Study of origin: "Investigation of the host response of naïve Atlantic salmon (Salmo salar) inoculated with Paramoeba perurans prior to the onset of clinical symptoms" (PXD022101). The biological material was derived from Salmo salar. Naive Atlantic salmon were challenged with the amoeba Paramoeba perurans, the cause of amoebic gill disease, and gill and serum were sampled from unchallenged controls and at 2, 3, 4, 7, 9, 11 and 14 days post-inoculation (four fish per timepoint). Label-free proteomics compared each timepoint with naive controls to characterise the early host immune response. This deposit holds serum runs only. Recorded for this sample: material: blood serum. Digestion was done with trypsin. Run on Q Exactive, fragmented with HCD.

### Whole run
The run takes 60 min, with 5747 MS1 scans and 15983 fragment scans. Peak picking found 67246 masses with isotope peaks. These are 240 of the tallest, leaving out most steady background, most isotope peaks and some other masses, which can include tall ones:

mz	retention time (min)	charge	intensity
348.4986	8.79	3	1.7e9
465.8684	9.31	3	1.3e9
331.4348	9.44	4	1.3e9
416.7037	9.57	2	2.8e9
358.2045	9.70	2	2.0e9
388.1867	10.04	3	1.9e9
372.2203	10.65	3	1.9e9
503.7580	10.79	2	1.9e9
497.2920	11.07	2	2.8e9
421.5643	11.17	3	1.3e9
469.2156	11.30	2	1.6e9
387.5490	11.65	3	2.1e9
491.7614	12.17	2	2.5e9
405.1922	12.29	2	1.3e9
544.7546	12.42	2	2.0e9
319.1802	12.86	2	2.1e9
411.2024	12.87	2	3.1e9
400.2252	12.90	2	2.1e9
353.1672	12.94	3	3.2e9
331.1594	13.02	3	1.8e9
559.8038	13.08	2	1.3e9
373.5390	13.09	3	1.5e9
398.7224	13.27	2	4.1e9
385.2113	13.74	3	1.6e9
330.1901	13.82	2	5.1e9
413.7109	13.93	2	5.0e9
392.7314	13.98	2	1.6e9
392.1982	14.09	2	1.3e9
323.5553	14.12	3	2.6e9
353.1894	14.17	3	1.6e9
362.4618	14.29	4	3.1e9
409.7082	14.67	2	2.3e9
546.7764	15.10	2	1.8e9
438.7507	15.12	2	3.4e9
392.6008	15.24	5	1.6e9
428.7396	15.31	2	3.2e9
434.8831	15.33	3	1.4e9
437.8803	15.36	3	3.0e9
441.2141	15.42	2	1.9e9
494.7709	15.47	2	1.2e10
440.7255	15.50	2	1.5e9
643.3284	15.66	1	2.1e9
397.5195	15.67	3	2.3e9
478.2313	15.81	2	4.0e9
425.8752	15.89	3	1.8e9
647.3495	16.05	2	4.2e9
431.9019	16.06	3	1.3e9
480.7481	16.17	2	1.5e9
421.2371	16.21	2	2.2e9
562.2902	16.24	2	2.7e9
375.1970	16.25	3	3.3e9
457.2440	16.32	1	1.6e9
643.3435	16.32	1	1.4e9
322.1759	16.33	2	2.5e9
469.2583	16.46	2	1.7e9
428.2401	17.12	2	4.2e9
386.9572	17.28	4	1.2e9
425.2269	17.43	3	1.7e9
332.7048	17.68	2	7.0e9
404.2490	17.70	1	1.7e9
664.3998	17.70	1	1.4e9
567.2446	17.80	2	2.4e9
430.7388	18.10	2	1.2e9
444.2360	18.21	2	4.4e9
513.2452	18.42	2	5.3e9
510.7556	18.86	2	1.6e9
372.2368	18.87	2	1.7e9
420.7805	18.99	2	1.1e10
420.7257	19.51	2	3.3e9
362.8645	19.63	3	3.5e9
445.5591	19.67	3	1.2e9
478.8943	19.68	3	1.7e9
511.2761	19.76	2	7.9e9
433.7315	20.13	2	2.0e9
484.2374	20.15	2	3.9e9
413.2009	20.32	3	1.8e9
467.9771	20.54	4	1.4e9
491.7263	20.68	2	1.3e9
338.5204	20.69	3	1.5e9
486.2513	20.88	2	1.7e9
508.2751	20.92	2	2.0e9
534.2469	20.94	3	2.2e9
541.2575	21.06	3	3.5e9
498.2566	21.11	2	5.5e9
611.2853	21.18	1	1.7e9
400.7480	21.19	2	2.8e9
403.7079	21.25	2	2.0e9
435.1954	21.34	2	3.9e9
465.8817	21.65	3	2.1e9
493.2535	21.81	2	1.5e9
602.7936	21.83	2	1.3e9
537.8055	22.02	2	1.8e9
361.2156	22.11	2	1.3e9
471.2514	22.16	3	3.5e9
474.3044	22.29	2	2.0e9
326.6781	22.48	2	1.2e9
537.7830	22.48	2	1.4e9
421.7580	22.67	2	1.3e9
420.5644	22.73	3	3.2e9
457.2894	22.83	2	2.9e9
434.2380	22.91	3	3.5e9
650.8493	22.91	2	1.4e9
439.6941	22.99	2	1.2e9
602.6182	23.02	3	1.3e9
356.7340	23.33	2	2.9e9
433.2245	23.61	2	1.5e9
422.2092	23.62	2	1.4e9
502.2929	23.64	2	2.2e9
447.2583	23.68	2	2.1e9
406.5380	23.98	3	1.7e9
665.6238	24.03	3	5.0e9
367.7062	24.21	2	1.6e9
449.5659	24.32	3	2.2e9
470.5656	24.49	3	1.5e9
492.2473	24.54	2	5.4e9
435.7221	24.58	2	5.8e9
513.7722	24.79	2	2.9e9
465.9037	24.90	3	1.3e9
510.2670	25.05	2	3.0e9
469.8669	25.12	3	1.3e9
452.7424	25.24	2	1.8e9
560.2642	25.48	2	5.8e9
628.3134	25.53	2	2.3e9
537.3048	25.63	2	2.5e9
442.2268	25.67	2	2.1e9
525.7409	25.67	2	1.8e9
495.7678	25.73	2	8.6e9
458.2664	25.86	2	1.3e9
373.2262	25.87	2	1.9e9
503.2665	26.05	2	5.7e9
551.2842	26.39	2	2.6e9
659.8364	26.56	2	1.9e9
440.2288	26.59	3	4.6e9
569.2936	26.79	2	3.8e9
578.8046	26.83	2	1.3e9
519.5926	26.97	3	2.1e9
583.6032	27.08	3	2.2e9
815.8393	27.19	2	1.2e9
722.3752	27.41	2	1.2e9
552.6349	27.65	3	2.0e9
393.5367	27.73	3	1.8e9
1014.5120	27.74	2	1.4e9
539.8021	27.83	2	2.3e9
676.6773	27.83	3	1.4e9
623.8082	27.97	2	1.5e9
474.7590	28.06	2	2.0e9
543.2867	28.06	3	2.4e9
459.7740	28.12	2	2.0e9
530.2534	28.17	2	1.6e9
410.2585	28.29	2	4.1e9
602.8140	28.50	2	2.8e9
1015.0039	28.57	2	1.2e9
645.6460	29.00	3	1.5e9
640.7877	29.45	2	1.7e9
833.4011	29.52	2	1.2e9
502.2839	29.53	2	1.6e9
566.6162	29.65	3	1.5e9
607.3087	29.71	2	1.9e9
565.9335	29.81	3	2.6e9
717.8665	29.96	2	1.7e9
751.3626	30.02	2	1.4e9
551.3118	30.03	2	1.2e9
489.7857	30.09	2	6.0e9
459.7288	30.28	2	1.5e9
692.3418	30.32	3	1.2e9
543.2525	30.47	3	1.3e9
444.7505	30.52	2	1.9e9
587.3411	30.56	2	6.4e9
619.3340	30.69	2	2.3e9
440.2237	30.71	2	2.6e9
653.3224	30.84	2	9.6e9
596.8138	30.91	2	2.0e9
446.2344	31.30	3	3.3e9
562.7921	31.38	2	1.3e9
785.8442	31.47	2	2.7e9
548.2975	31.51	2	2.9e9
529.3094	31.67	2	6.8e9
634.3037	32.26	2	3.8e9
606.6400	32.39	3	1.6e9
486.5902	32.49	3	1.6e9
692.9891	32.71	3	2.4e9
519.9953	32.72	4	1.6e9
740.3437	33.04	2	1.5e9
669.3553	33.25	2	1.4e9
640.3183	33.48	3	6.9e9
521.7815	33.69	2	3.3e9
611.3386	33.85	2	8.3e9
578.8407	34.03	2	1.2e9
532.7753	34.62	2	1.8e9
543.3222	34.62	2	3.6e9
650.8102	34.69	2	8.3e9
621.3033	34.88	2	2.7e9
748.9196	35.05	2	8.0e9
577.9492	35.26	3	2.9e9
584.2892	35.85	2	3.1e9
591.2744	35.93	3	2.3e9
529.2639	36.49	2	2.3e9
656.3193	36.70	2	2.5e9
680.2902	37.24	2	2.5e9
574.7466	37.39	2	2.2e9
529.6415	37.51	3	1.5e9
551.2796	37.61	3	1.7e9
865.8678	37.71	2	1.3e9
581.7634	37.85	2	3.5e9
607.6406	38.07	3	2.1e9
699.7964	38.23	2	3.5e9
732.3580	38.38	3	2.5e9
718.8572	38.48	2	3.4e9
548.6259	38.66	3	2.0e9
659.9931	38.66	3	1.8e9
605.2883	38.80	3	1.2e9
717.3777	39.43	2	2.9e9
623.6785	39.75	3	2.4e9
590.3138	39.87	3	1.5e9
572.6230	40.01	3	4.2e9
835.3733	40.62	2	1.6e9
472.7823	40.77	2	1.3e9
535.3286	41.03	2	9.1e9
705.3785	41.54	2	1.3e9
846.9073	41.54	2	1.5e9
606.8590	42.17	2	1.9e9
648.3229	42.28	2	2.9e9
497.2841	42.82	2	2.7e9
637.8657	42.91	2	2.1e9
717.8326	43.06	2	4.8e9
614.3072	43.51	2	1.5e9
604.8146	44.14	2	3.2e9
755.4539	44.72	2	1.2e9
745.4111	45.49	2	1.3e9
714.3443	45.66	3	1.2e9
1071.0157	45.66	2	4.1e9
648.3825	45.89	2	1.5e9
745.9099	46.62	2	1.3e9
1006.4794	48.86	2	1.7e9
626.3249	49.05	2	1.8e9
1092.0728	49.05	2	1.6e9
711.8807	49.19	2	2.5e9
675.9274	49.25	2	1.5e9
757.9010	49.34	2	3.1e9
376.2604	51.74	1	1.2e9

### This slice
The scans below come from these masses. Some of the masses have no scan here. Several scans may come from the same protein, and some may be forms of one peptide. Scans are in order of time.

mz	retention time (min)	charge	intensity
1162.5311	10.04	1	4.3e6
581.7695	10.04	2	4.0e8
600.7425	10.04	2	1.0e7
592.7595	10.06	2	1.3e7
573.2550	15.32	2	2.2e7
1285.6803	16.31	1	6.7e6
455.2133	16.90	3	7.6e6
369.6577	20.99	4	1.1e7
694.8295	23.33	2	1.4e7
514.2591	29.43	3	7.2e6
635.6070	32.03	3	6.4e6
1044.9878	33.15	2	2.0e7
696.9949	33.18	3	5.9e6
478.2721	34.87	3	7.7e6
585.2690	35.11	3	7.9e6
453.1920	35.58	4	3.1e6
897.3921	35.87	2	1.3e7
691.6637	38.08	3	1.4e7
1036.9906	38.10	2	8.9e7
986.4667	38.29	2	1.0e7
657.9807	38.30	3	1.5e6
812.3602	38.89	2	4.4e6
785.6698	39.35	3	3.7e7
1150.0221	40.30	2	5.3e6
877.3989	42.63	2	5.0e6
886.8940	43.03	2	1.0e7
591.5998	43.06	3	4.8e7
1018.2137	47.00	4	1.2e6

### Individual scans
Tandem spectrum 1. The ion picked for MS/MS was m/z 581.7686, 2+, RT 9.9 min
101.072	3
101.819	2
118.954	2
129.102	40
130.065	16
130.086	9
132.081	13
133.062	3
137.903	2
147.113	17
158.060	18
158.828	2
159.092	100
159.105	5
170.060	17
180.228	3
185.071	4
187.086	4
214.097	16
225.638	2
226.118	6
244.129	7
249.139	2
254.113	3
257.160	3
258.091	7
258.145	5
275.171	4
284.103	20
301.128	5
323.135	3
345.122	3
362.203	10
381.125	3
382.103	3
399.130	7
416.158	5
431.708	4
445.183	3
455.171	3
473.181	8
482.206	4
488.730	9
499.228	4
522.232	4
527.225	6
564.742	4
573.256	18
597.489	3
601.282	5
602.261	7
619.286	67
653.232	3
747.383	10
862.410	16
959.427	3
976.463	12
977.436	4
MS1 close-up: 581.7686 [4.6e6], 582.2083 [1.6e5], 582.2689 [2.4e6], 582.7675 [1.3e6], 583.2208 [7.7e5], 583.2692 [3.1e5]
Suggested sequence: WNDKPC(cam)SQK
Confidence: confident
Alternatives: none
Peak identities: W immonium (159.092) | y(5) (619.286) | y(1)-H2O (129.102) | b(2)-NH3 (284.103) | precursor-NH3++ (573.256) | y(1) (147.113) | y(7) (862.410) | y(8) (976.463) | y(6) (747.383) | y(3) (362.203) | y(1)-NH3 (130.086) | y(8)++ (488.730) | int PC(cam)SQ (473.181) | int DK (244.129) | int PC(cam) (258.091) | b(3)-NH3 (399.130) | y(5)-NH3 (602.261) | b(4)-NH3 (527.225) | y(5)-H2O (601.282) | y(2)-NH3 (258.145) | b(2) (301.128) | b(3) (416.158) | y(4) (522.232) | y(7)++ (431.708) | y(2) (275.171) | y(2)-H2O (257.160) | int PC(cam)S (345.122) | y(8)-NH3 (959.427) | Q immonium (101.072)

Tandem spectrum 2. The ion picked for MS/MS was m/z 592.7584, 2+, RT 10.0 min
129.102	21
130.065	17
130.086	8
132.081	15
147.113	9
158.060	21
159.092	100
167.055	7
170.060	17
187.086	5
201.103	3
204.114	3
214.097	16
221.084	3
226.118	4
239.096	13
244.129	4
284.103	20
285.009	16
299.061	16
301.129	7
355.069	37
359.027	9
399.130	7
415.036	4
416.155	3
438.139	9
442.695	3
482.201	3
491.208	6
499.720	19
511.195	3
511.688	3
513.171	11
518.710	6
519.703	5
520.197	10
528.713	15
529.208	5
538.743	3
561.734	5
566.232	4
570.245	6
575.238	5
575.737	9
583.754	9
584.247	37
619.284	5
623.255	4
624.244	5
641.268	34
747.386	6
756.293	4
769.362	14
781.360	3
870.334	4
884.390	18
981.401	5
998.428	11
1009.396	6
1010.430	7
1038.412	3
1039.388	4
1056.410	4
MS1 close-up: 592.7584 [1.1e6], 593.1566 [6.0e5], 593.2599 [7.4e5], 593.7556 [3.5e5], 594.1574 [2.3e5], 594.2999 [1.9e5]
Relative to scan 1, this peptide measures about 21.98 Da heavier. The peaks in common include scan 1's b(2), y(1), y(5) and y(6). Shifted by that mass, divided by the ion's charge: scan 1's b(3) to 438.139, y(7) to 884.390, y(7)++ to 442.695, y(8) to 998.428, y(8)++ to 499.720.
Suggested sequence: WNDKPC(cam)SQK plus a sodium ion in place of a proton (+21.982 Da), site not determined
Confidence: fairly confident
Alternatives: none
Peak identities: W immonium (159.092) | precursor-NH3++ (584.247) | y(1)-H2O (129.102) | b(2)-NH3 (284.103) | y(8)++ (499.720) | y(7) (884.390) | y(8) (998.428) | precursor-H2O++ (583.754) | b(3) (438.139) | y(1) (147.113) | y(1)-NH3 (130.086) | b(2) (301.129) | y(8)-NH3++ (491.208) | y(6) (747.386) | y(5) (619.284) | b(8)++ (519.703) | y(8)-NH3 (981.401) | b(4) (566.232) | b(8)-NH3++ (511.195) | y(7)++ (442.695) | b(8) (1038.412)

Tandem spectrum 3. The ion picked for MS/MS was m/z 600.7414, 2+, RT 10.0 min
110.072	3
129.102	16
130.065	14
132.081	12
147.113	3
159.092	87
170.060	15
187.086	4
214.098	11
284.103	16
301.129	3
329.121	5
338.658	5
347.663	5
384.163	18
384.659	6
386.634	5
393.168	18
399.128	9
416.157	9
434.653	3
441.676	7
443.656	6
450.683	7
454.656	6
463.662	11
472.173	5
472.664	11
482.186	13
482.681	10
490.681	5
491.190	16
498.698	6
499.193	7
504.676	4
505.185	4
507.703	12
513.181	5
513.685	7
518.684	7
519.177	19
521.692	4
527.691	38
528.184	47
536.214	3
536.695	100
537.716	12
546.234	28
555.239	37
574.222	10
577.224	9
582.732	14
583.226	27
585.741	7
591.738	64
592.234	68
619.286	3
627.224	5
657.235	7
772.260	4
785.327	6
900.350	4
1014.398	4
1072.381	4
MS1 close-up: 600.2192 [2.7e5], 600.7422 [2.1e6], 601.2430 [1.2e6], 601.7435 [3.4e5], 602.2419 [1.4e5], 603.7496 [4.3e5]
Suggested sequence: no confident match

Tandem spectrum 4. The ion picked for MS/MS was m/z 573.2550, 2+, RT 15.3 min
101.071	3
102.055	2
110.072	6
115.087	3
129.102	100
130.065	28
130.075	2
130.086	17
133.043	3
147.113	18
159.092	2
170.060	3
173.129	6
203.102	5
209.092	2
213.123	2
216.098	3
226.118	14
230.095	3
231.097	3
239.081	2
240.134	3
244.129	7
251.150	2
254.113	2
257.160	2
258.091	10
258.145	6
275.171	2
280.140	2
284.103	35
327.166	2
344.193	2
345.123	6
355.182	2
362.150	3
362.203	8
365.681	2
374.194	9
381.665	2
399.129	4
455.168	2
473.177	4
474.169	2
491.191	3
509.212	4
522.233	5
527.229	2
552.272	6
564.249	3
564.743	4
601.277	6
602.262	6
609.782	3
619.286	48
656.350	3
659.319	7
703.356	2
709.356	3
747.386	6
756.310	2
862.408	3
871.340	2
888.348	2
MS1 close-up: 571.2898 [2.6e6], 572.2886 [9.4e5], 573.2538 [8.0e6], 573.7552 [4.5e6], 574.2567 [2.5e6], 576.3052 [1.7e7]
Against scan 1, this peptide measures about 17.03 Da lighter. Recurring here: that scan's y(1), y(2), y(3), y(4), y(5), y(6) and y(7). Shifted by that mass: that scan's b(2) to 284.103, b(3) to 399.129.
Suggested sequence: WN(-nh3)DKPC(cam)SQK
Confidence: leaning
Alternatives: none
Peak identities: y(1)-H2O (129.102) | y(5) (619.286) | b(2) (284.103) | y(1) (147.113) | y(1)-NH3 (130.086) | int PC(cam) (258.091) | y(6)++ (374.194) | y(3) (362.203) | int DK (244.129) | y(6) (747.386) | y(2)-NH3 (258.145) | y(5)-H2O (601.277) | y(5)-NH3 (602.262) | int PC(cam)S (345.123) | y(4) (522.233) | b(4)-H2O (509.212) | precursor-NH3++ (564.743) | b(3) (399.129) | C(cam) immonium (133.043) | y(7) (862.408) | Q immonium (101.071) | int SQ (216.098) | int PC(cam)-CO (230.095) | precursor-H2O++ (564.249) | y(2)-H2O (257.160) | b(7) (871.340) | y(6)-NH3++ (365.681) | y(2) (275.171) | W immonium (159.092) | y(3)-H2O (344.193) | b(4) (527.229)

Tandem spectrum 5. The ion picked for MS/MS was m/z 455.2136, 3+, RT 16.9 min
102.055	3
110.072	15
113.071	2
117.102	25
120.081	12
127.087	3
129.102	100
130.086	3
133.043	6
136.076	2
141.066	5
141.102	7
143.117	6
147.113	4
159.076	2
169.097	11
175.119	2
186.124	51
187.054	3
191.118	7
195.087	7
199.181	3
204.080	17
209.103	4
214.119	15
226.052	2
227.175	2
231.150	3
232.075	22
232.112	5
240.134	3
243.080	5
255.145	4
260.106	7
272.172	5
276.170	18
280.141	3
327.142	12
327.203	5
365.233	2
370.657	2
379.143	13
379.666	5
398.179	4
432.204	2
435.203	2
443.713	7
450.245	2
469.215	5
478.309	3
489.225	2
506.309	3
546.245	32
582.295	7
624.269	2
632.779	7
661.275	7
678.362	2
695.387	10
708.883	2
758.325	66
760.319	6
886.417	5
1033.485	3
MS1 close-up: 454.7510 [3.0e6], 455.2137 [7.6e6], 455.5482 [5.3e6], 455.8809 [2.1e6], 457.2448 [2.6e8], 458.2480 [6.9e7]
Suggested sequence: VC(cam)AFKPDGGC(cam)PR
Confidence: confident
Alternatives: none
Peak identities: y(7) (758.325) | y(5) (546.245) | int C(cam)AF (379.143) | F immonium (120.081) | y(6) (661.275) | y(11)++ (632.779) | y(8)++ (443.713) | b(2) (260.106) | C(cam) immonium (133.043) | a(2) (232.112) | y(8) (886.417) | y(2) (272.172) | y(7)++ (379.666) | y(2)-NH3 (255.145) | y(9) (1033.485) | y(4) (489.225) | y(1) (175.119) | y(8)-NH3++ (435.203) | y(7)-H2O++ (370.657) | y(11)-NH3++ (624.269) | y(3) (432.204)

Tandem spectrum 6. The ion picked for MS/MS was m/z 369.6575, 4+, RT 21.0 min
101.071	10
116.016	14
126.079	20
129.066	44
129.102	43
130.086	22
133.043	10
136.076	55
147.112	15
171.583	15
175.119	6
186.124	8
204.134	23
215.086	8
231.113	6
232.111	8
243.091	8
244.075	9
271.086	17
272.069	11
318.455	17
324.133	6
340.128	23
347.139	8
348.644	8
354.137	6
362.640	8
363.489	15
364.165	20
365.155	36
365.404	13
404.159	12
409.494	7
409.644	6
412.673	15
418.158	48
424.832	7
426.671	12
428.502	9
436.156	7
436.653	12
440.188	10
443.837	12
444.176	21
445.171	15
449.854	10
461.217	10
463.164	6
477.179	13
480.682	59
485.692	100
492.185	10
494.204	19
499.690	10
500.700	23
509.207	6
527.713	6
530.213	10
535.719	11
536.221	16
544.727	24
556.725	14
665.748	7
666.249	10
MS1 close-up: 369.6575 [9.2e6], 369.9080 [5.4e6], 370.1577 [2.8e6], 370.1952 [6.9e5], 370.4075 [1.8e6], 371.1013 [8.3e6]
Suggested sequence: unknown

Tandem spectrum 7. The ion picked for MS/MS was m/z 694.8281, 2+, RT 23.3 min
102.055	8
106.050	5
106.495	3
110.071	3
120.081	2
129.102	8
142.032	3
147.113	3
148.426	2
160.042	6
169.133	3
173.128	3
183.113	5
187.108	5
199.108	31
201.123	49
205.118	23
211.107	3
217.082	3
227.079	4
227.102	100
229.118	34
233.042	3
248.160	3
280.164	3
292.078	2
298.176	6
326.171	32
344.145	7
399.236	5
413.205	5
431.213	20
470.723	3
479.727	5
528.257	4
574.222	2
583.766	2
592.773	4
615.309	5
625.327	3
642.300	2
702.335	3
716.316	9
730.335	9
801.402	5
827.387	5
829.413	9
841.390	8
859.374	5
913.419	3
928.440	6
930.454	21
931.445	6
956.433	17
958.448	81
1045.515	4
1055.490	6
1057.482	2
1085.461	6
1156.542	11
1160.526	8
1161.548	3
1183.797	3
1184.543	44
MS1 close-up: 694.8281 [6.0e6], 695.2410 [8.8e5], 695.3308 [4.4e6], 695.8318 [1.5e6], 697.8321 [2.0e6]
Suggested sequence: VEDTDRLEPEVS
Confidence: confident
Alternatives: none
Peak identities: int EP (227.102) | b(8) (958.448) | a(2) (201.123) | b(10) (1184.543) | b(2) (229.118) | int PEV (326.171) | int EP-CO (199.108) | y(2) (205.118) | a(8) (930.454) | y(4) (431.213) | a(10) (1156.542) | b(7) (829.413) | b(6) (716.316) | E immonium (102.055) | b(3) (344.145) | b(9) (1055.490) | y(1) (106.050) | y(2)-H2O (187.108) | int RLE (399.236) | b(8)++ (479.727) | y(4)-H2O (413.205) | b(10)++ (592.773) | b(9)++ (528.257) | y(9) (1045.515) | int DT (217.082) | b(2)-H2O (211.107) | b(8)-H2O++ (470.723) | b(10)-H2O++ (583.766) | b(11)++ (642.300)

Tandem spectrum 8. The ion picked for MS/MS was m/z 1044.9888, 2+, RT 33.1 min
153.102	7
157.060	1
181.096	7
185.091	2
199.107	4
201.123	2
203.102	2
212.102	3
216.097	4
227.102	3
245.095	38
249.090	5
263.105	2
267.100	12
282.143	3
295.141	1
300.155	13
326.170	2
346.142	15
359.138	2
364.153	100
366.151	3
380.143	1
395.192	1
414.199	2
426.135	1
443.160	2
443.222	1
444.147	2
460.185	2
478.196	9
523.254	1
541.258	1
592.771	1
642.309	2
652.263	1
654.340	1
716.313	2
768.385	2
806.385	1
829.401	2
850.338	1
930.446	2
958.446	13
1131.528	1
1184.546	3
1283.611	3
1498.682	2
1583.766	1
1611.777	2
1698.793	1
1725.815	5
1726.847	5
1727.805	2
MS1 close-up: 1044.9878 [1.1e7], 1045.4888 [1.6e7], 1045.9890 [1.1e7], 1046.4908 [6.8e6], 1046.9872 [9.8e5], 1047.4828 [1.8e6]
Against scan 7, this peptide measures about 700.32 Da heavier. Recurring here: that scan's b(6), b(7), b(8), b(10), b(10)++ and b(11)++. Shifted by that mass: scan 7's y(4) to 1131.528 (y(10) here).
Suggested sequence: VEDTDRLEPEVSQLNPM(ox)T
Confidence: confident
Alternatives: none
Peak identities: y(3) (364.153) | int PM(ox) (245.095) | y(3)-H2O (346.142) | b(8) (958.446) | y(3)-CH4SO (300.155) | y(2) (267.100) | y(4) (478.196) | y(2)-H2O (249.090) | b(15) (1725.815) | int EP-CO (199.107) | int SQ (216.097) | int EP (227.102) | b(11) (1283.611) | b(10) (1184.546) | int NP (212.102) | int PEV (326.170) | b(7) (829.401) | b(6) (716.313) | y(2)-CH4SO (203.102) | b(13) (1498.682) | a(2) (201.123) | y(4)-H2O (460.185) | a(8) (930.446) | y(15)-H2O (1727.805) | b(14) (1611.777) | b(11)++ (642.309) | int NPM(ox) (359.138) | y(4)-CH4SO (414.199) | int PEVSQL (654.340) | int SQLN (443.222) | b(10)++ (592.771) | int PEVSQ (541.258) | y(10) (1131.528)

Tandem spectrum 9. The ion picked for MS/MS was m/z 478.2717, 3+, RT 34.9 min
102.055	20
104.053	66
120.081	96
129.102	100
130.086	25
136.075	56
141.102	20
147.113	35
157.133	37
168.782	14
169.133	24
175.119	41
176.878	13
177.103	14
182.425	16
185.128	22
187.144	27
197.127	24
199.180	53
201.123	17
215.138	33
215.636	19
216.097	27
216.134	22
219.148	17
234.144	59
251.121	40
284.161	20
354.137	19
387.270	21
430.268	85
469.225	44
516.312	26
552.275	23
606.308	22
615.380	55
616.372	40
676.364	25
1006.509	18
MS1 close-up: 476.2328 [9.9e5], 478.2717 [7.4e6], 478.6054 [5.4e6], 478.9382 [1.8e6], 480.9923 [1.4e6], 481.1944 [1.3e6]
Suggested sequence: unidentified

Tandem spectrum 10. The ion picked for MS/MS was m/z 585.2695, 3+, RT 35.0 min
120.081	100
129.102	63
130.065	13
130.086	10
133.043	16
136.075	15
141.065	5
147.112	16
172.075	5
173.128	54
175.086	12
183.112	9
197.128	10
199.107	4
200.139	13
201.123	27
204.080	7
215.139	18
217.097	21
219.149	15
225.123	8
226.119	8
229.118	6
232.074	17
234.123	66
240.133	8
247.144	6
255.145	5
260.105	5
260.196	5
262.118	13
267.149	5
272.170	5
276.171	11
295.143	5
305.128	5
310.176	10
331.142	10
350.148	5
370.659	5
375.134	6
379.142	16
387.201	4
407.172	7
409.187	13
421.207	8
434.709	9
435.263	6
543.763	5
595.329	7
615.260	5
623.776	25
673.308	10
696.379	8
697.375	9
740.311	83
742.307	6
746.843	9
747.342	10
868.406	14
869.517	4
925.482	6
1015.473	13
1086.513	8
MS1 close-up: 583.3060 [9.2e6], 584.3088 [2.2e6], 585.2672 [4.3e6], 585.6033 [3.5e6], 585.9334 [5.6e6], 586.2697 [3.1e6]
Suggested sequence: NFFVC(cam)AFKPD(-h2o)GGC(cam)PR
Confidence: fairly confident
Alternatives: none
Peak identities: F immonium (120.081) | y(7) (740.311) | a(2) (234.123) | y(11)++ (623.776) | int C(cam)A (232.074) | int C(cam)AF (379.142) | C(cam) immonium (133.043) | int FV-CO (219.149) | y(8) (868.406) | b(2) (262.118) | y(9) (1015.473) | b(3) (409.187) | int FK (276.171) | y(12)++ (673.308) | y(13)++ M+1 (747.342) | int VC(cam)A (331.142) | y(13)++ (746.843) | y(8)++ (434.709) | y(10) (1086.513) | int C(cam)A-CO (204.080) | int FVC(cam) (407.172) | int FV (247.144) | int VC(cam) (260.105) | y(2)-NH3 (255.145) | y(11)-NH3++ (615.260) | int FF-CO (267.149) | y(10)++ (543.763) | y(7)++ (370.659) | int FF (295.143) | y(2) (272.170)

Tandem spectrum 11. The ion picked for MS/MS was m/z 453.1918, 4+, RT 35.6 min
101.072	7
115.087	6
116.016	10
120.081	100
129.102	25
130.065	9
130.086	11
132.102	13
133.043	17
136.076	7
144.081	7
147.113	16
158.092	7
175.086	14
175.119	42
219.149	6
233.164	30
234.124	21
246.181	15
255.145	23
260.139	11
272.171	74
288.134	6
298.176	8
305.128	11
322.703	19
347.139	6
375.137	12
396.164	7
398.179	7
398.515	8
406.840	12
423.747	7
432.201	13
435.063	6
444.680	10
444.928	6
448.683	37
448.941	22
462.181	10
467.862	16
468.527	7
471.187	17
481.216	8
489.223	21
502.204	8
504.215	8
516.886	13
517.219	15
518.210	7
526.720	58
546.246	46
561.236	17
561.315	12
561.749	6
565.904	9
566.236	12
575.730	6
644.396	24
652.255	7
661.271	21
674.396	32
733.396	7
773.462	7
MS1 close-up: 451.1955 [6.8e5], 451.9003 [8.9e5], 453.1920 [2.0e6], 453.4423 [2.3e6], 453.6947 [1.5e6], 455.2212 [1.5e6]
Against scan 5, this peptide measures about 446.12 Da heavier. The peaks in common include that scan's y(1), y(2), y(3), y(4) and y(5).
Suggested sequence: NFFVC(cam)AFKPDGGC(cam)PR and a calcium ion in place of two protons (+37.947 Da), position not fixed by the fragments
Confidence: fairly confident
Alternatives: none
Peak identities: F immonium (120.081) | y(2) (272.171) | y(5) (546.246) | y(1) (175.119) | y(2)-NH3 (255.145) | y(4) (489.223) | a(2) (234.124) | b(11)++ (661.271) | C(cam) immonium (133.043) | y(12)+++ (467.862) | y(13)+++ M+1 (517.219) | y(3) (432.201) | y(13)+++ (516.886) | y(14)+++ M+1 (566.236) | y(14)+++ (565.904) | y(1)-NH3 (158.092)

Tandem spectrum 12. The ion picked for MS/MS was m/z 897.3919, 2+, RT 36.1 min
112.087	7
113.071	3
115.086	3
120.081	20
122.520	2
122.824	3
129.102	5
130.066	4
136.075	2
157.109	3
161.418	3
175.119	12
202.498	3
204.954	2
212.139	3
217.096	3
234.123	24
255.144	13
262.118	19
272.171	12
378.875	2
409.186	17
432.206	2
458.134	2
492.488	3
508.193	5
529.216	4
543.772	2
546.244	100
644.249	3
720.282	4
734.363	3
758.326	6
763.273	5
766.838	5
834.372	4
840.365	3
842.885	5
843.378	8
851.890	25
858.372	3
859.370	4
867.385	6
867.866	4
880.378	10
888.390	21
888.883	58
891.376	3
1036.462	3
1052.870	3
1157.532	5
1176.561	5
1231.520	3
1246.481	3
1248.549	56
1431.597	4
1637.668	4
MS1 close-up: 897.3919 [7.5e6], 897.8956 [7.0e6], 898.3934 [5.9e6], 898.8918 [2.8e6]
Relative to scan 11, the neutral mass is about 15.97 Da lighter. Shared peaks include scan 11's y(1), y(2), y(3) and y(5).
Suggested sequence: NFFVC(cam)AFKPDGGC(cam)PR plus a sodium ion in place of a proton (+21.982 Da), site not determined
Confidence: fairly confident
Alternatives: none
Peak identities: y(5) (546.244) | precursor-NH3++ (888.883) | b(10) (1248.549) | a(2) (234.123) | precursor-H2O++ (888.390) | F immonium (120.081) | b(2) (262.118) | b(3) (409.186) | y(2)-NH3 (255.144) | y(2) (272.171) | y(1) (175.119) | R-NH3 immonium (112.087) | y(13)-NH3++ (758.326) | y(7)-NH3 (763.273) | y(13)++ (766.838) | y(5)-NH3 (529.216) | y(8)-NH3 (891.376) | b(10)-NH3 (1231.520) | y(1)-H2O (157.109) | y(3) (432.206)

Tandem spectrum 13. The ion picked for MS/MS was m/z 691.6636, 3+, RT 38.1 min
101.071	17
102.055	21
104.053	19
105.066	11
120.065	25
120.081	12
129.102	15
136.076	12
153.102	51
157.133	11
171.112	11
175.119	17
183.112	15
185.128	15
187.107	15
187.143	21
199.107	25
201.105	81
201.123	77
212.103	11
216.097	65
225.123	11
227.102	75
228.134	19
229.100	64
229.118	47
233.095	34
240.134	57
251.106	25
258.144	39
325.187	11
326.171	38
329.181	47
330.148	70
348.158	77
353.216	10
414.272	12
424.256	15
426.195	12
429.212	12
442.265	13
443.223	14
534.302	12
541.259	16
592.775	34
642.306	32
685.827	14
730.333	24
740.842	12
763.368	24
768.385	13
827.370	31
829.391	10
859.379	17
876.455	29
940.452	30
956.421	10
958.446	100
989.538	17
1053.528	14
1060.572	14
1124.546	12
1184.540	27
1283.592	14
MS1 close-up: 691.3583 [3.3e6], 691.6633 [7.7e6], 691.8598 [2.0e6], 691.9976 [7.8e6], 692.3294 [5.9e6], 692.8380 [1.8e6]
Compared with scan 8, this peptide measures about 15.99 Da lighter. Recurring here: that scan's b(7), b(8), b(10), b(10)++, b(11) and b(11)++. Moved by the same mass: scan 8's y(2) to 251.106, y(3) to 348.158.
Suggested sequence: VEDTDRLEPEVSQLNPMT
Confidence: confident
Alternatives: none
Peak identities: b(8) (958.446) | a(2) (201.123) | y(3) (348.158) | y(3)-H2O (330.148) | b(2) (229.118) | int SQL (329.181) | int PEV (326.171) | b(10)++ (592.775) | y(2)-H2O (233.095) | b(11)++ (642.306) | b(10) (1184.540) | y(1) (120.065) | y(2) (251.106) | y(1)-H2O (102.055) | M immonium (104.053) | Q immonium (101.071) | int PEVSQ (541.259) | b(11) (1283.592) | int SQLN (443.223) | b(12)++ (685.827) | b(13)-H2O++ (740.842) | int LNP (325.187) | b(7) (829.391)

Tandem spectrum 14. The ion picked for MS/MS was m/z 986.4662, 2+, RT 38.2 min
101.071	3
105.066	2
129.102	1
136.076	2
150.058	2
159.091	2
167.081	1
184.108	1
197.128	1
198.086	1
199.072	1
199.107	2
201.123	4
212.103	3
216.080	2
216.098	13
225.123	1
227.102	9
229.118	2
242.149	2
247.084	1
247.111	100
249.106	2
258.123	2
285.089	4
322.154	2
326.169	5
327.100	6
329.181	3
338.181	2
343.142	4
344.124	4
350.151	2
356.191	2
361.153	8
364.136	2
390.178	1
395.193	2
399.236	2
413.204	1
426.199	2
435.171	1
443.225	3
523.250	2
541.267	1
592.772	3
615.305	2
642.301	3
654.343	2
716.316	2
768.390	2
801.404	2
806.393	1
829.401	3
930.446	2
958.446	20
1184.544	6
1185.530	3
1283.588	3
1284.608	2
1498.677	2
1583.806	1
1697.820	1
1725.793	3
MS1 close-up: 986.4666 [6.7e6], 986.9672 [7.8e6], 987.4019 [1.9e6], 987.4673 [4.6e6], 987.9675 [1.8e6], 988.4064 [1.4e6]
Compared with scan 13, this peptide measures about 101.05 Da lighter. Recurring here: scan 13's b(2), b(7), b(8), b(10), b(10)++, b(11) and b(11)++. Moved by the same mass: that scan's y(2) to 150.058 (y(1) here), y(3) to 247.111 (y(2) here).
Suggested sequence: VEDTDRLEPEVSQLNPM
Confidence: confident
Alternatives: none
Peak identities: y(2) (247.111) | b(8) (958.446) | int SQ (216.098) | int EP (227.102) | y(3) (361.153) | b(10) (1184.544) | int PEV (326.169) | y(3)-H2O (343.142) | a(2) (201.123) | y(3)-NH3 (344.124) | b(11) (1283.588) | int SQLN (443.225) | b(11)++ (642.301) | y(15)-H2O (1725.793) | int SQL (329.181) | Q immonium (101.071) | b(10)++ (592.772) | b(7) (829.401) | int NP (212.103) | b(13) (1498.677) | int QL (242.149) | a(8) (930.446) | y(1) (150.058) | b(6) (716.316) | b(2) (229.118) | int PEVSQL (654.343) | int EP-CO (199.107) | a(7) (801.404) | int RLE (399.236) | int QLN (356.191) | int NP-CO (184.108) | int SQ-H2O (198.086) | int PEVS (413.204) | b(14)++ (806.393)

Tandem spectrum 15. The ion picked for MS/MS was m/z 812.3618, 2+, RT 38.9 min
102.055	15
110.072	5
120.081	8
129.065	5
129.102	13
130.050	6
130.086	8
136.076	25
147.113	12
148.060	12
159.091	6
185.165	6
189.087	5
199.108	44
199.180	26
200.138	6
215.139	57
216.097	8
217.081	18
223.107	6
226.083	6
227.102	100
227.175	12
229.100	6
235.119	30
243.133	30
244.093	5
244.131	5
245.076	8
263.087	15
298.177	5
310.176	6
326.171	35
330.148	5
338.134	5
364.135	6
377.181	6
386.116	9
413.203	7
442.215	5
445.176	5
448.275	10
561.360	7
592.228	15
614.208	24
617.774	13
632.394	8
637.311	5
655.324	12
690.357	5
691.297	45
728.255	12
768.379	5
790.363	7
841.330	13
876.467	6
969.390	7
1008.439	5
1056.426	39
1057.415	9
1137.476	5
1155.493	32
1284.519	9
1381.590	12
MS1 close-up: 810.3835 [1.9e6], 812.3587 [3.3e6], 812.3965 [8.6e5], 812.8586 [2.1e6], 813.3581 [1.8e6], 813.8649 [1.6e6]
Suggested sequence: LEPEVSQLNPMTDE + a sodium ion in place of a proton (+21.982 Da) (site open)
Confidence: fairly confident
Alternatives: none
Peak identities: a(2) (215.139) | y(9) (1056.426) | int PEV (326.171) | y(10) (1155.493) | b(2) (243.133) | y(5) (614.208) | E immonium (102.055) | y(7) (841.330) | y(1) (148.060) | b(6) (655.324) | y(12) (1381.590) | y(6) (728.255) | y(3) (386.116) | int PEVS (413.203) | y(8) (969.390) | y(1)-H2O (130.050) | y(10)-H2O (1137.476) | b(6)-H2O (637.311) | int PMT (330.148)

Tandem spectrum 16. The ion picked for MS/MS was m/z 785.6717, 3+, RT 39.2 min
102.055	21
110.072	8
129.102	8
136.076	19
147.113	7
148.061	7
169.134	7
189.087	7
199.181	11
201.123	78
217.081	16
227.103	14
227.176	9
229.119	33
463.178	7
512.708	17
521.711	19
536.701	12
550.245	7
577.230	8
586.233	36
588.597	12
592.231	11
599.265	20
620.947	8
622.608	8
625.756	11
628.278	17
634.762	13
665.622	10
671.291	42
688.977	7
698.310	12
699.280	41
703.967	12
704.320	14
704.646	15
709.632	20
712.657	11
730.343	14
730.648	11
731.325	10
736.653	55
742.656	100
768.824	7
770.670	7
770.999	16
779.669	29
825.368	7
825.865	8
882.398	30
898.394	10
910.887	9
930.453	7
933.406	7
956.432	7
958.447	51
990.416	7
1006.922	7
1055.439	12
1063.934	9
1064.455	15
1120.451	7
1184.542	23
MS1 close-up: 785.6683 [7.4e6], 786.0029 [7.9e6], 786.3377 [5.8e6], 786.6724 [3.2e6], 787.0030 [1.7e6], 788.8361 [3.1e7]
Suggested sequence: none found

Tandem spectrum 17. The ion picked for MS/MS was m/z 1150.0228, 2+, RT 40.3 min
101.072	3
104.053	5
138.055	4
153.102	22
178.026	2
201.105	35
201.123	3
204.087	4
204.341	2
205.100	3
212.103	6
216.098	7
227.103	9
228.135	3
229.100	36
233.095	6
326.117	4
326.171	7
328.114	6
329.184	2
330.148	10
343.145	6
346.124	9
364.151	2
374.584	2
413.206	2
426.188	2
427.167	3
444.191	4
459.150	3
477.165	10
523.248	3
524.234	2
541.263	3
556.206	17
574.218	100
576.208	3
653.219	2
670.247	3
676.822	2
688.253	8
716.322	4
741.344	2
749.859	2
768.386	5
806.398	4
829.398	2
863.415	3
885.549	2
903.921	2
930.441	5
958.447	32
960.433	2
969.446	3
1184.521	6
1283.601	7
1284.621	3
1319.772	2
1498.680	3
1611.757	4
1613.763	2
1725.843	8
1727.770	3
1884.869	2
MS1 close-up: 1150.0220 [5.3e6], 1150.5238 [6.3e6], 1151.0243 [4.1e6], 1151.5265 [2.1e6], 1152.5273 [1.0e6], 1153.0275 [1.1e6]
Compared with scan 13, this peptide measures about 226.06 Da heavier. Shared peaks include scan 13's b(7), b(8), b(10) and b(11). Moved by the same mass: that scan's y(1) to 346.124 (y(3) here), y(2) to 477.165 (y(4) here), y(3) to 574.218 (y(5) here).
Suggested sequence: VEDTDRLEPEVSQLNPMTD(-h2o)E
Confidence: tentative
Alternatives: VEDTDRLEPEVSQLNPMT(-h2o)DE (doubtful); VEDTDRLEPEVSQLNPMTDE(-h2o) (doubtful)
Too few site-determining ions to place the modification firmly.
Peak identities for the leading candidate: y(5) (574.218) | int PM (229.100) | int PM-CO (201.105) | b(8) (958.447) | y(5)-H2O (556.206) | int PMT (330.148) | y(4) (477.165) | y(3) (346.124) | int EP (227.103) | y(6) (688.253) | b(15) (1725.843) | int SQ (216.098) | int PEV (326.171) | b(11) (1283.601) | int NPM (343.145) | int MT (233.095) | y(3)-H2O (328.114) | int NP (212.103) | b(10) (1184.521) | M immonium (104.053) | b(6) (716.322) | b(14)++ (806.398) | b(14) (1611.757) | int NPMT (444.191) | y(4)-H2O (459.150) | b(15)++ (863.415) | int LN (228.135) | int PEVSQ (541.263) | a(2) (201.123) | int PMTD(-h2o) (427.167) | b(13) (1498.680) | int MT-CO (205.100) | y(6)-H2O (670.247) | Q immonium (101.072) | y(17)-H2O++ (969.446) | b(7) (829.398) | b(12)-H2O++ (676.822) | b(13)++ (749.859) | b(13)-NH3++ (741.344) | int SQL (329.184)

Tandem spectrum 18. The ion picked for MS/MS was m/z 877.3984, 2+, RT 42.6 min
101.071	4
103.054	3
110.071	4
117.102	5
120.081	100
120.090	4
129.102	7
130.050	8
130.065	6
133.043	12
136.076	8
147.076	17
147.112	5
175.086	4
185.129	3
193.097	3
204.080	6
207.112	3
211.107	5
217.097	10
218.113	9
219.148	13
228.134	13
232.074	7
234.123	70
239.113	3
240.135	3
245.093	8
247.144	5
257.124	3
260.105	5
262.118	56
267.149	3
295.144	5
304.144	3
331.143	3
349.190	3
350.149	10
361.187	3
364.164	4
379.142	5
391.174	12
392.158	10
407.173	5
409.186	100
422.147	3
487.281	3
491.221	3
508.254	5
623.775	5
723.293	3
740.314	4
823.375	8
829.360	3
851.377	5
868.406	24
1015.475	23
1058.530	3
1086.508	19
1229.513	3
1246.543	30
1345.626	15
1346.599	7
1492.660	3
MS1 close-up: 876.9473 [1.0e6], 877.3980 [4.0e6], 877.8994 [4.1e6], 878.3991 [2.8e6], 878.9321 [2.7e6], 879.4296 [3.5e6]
The same neutral mass as scan 10, in a different charge state, but 8 min later. The peaks in common include scan 10's b(2), b(3), y(7), y(8), y(9), y(10) and y(11)++.
Suggested sequence: NFFVC(cam)AFKPD(-h2o)GGC(cam)PR
Confidence: leaning
Alternatives: none
Peak identities: b(3) (409.186) | F immonium (120.081) | a(2) (234.123) | b(2) (262.118) | y(11) (1246.543) | y(8) (868.406) | y(9) (1015.475) | y(10) (1086.508) | int FV-CO (219.148) | b(3)-H2O (391.174) | C(cam) immonium (133.043) | b(3)-NH3 (392.158) | b(2)-NH3 (245.093) | int C(cam)A (232.074) | int C(cam)A-CO (204.080) | int FVC(cam) (407.173) | int C(cam)AF (379.142) | b(4) (508.254) | int FV (247.144) | int FF (295.144) | y(11)++ (623.775) | int VC(cam) (260.105) | y(8)-NH3 (851.377) | y(7) (740.314) | y(7)-NH3 (723.293) | int VC(cam)A (331.143) | int FF-CO (267.149) | y(11)-NH3 (1229.513)

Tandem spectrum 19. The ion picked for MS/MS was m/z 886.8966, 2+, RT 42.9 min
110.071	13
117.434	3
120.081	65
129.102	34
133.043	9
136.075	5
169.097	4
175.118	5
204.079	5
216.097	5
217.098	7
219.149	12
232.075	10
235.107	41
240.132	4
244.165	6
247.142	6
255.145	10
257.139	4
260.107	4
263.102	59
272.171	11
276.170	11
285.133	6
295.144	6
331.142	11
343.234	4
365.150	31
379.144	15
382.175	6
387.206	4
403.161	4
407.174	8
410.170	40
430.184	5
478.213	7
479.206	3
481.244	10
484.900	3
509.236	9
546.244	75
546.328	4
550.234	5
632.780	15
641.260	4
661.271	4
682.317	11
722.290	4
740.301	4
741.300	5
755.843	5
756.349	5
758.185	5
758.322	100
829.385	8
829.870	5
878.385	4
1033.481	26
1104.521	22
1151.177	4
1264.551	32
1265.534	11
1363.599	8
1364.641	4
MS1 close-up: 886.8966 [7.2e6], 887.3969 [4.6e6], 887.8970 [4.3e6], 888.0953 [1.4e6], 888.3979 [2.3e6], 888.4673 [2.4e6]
Relative to scan 12, this peptide measures about 20.99 Da lighter. Shared peaks include that scan's y(1), y(2) and y(5).
Suggested sequence: N(deam)FFVC(cam)AFKPDGGC(cam)PR
Confidence: confident
Alternatives: none
Peak identities: y(7) (758.322) | y(5) (546.244) | F immonium (120.081) | b(2) (263.102) | a(2) (235.107) | b(3) (410.170) | y(11) (1264.551) | y(9) (1033.481) | y(10) (1104.521) | int C(cam)AF (379.144) | y(11)++ (632.780) | int FV-CO (219.149) | y(2) (272.171) | y(12)++ (682.317) | int FK (276.170) | int VC(cam)A (331.142) | y(2)-NH3 (255.145) | a(4) (481.244) | int C(cam)A (232.075) | b(4) (509.236) | C(cam) immonium (133.043) | int FVC(cam) (407.174) | y(14)++ (829.385) | int FVC(cam)A (478.213) | int FV (247.142) | int FF (295.144) | a(3) (382.175) | y(1) (175.118) | y(13)++ M+1 (756.349) | y(13)++ (755.843) | y(7)-NH3 (741.300) | int C(cam)A-CO (204.079) | b(6) (740.301) | b(6)-H2O (722.290) | precursor-NH3++ (878.385) | y(6) (661.271) | int VC(cam) (260.107)

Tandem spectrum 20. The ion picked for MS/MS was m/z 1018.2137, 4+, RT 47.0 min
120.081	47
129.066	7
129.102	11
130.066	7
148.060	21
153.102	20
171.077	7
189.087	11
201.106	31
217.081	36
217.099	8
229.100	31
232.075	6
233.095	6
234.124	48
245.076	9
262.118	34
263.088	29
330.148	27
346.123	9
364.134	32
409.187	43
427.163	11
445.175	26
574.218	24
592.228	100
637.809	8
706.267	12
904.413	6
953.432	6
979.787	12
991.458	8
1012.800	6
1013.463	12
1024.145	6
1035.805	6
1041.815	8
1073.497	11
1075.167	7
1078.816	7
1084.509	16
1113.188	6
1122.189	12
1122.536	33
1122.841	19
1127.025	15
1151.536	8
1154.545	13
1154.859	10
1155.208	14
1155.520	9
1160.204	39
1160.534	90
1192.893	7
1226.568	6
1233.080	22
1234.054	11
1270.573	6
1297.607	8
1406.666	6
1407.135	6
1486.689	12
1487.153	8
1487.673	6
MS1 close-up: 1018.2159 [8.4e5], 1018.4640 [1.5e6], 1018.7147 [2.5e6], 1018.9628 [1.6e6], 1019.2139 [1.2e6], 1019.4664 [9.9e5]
Suggested sequence: NFFVC(cam)AFKPDGGC(cam)PRVEDTDRLEPEVSQLNPMTDE
Confidence: fairly confident
Alternatives: none
Peak identities: y(5) (592.228) | b(30)+++ M+1 (1160.534) | a(2) (234.124) | F immonium (120.081) | b(3) (409.187) | b(30)+++ (1160.204) | int DT (217.081) | b(2) (262.118) | y(3) (364.134) | int PM-CO (201.106) | int PM (229.100) | y(2) (263.088) | int PMT (330.148) | int PMTD (445.175) | y(5)-H2O (574.218) | y(1) (148.060) | b(28)+++ (1084.509) | b(25)+++ (979.787) | b(29)+++ (1122.189) | y(6) (706.267) | int DT-CO (189.087) | y(3)-H2O (346.123) | y(2)-H2O (245.076) | b(17)++ (991.458) | b(27)+++ (1041.815) | b(23)+++ (904.413) | b(10) (1226.568) | b(26)+++ (1012.800) | int MT (233.095) | int C(cam)A (232.075)

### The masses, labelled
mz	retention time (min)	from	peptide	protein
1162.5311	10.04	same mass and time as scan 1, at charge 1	WNDKPC(cam)SQK	Lectin (A0A1S3QVR5)
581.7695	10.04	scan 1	WNDKPC(cam)SQK	Lectin (A0A1S3QVR5)
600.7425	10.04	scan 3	not assigned	-
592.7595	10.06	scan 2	WNDKPC(cam)SQK + a sodium ion in place of a proton (+21.982 Da) (site open)	Lectin (A0A1S3QVR5)
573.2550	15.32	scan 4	WN(-nh3)DKPC(cam)SQK (uncertain)	Lectin (A0A1S3QVR5), if the peptide is right
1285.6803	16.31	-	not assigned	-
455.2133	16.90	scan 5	VC(cam)AFKPDGGC(cam)PR	Lectin (A0A1S3QVR5)
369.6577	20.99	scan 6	not assigned	-
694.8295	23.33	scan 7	VEDTDRLEPEVS	Lectin (A0A1S3QVR5)
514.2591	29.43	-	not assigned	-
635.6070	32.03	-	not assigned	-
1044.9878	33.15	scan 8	VEDTDRLEPEVSQLNPM(ox)T	Lectin (A0A1S3QVR5)
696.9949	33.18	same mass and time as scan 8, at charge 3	VEDTDRLEPEVSQLNPM(ox)T	Lectin (A0A1S3QVR5)
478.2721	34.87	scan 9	not assigned	-
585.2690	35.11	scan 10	NFFVC(cam)AFKPD(-h2o)GGC(cam)PR	Lectin (A0A1S3QVR5)
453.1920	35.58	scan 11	NFFVC(cam)AFKPDGGC(cam)PR with a calcium ion in place of two protons (+37.947 Da) (unlocalised)	Lectin (A0A1S3QVR5)
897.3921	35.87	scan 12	NFFVC(cam)AFKPDGGC(cam)PR + a sodium ion in place of a proton (+21.982 Da) (site open)	Lectin (A0A1S3QVR5)
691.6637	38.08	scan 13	VEDTDRLEPEVSQLNPMT	Lectin (A0A1S3QVR5)
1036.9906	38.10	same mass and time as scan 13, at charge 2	VEDTDRLEPEVSQLNPMT	Lectin (A0A1S3QVR5)
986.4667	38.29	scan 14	VEDTDRLEPEVSQLNPM	Lectin (A0A1S3QVR5)
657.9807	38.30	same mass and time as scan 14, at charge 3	VEDTDRLEPEVSQLNPM	Lectin (A0A1S3QVR5)
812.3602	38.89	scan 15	LEPEVSQLNPMTDE and a sodium ion in place of a proton (+21.982 Da), position not fixed by the fragments	Lectin (A0A1S3QVR5)
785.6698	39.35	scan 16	not assigned	-
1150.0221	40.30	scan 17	VEDTDRLEPEVSQLNPMTD(-h2o)E (site uncertain)	Lectin (A0A1S3QVR5)
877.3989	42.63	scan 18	NFFVC(cam)AFKPD(-h2o)GGC(cam)PR (uncertain)	Lectin (A0A1S3QVR5), if the peptide is right
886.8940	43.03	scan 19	N(deam)FFVC(cam)AFKPDGGC(cam)PR	Lectin (A0A1S3QVR5)
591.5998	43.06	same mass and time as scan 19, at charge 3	N(deam)FFVC(cam)AFKPDGGC(cam)PR	Lectin (A0A1S3QVR5)
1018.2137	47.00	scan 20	NFFVC(cam)AFKPDGGC(cam)PRVEDTDRLEPEVSQLNPMTDE	Lectin (A0A1S3QVR5)

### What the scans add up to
- Scans 1, 2, 5, 7, 8, 10, 11, 12, 13, 14, 15, 17, 19 and 20: 9 peptides of Lectin (LOC106597314, A0A1S3QVR5). These scans cover residues 158-201 of its 201 residues. Scans 4 and 18 may belong here too.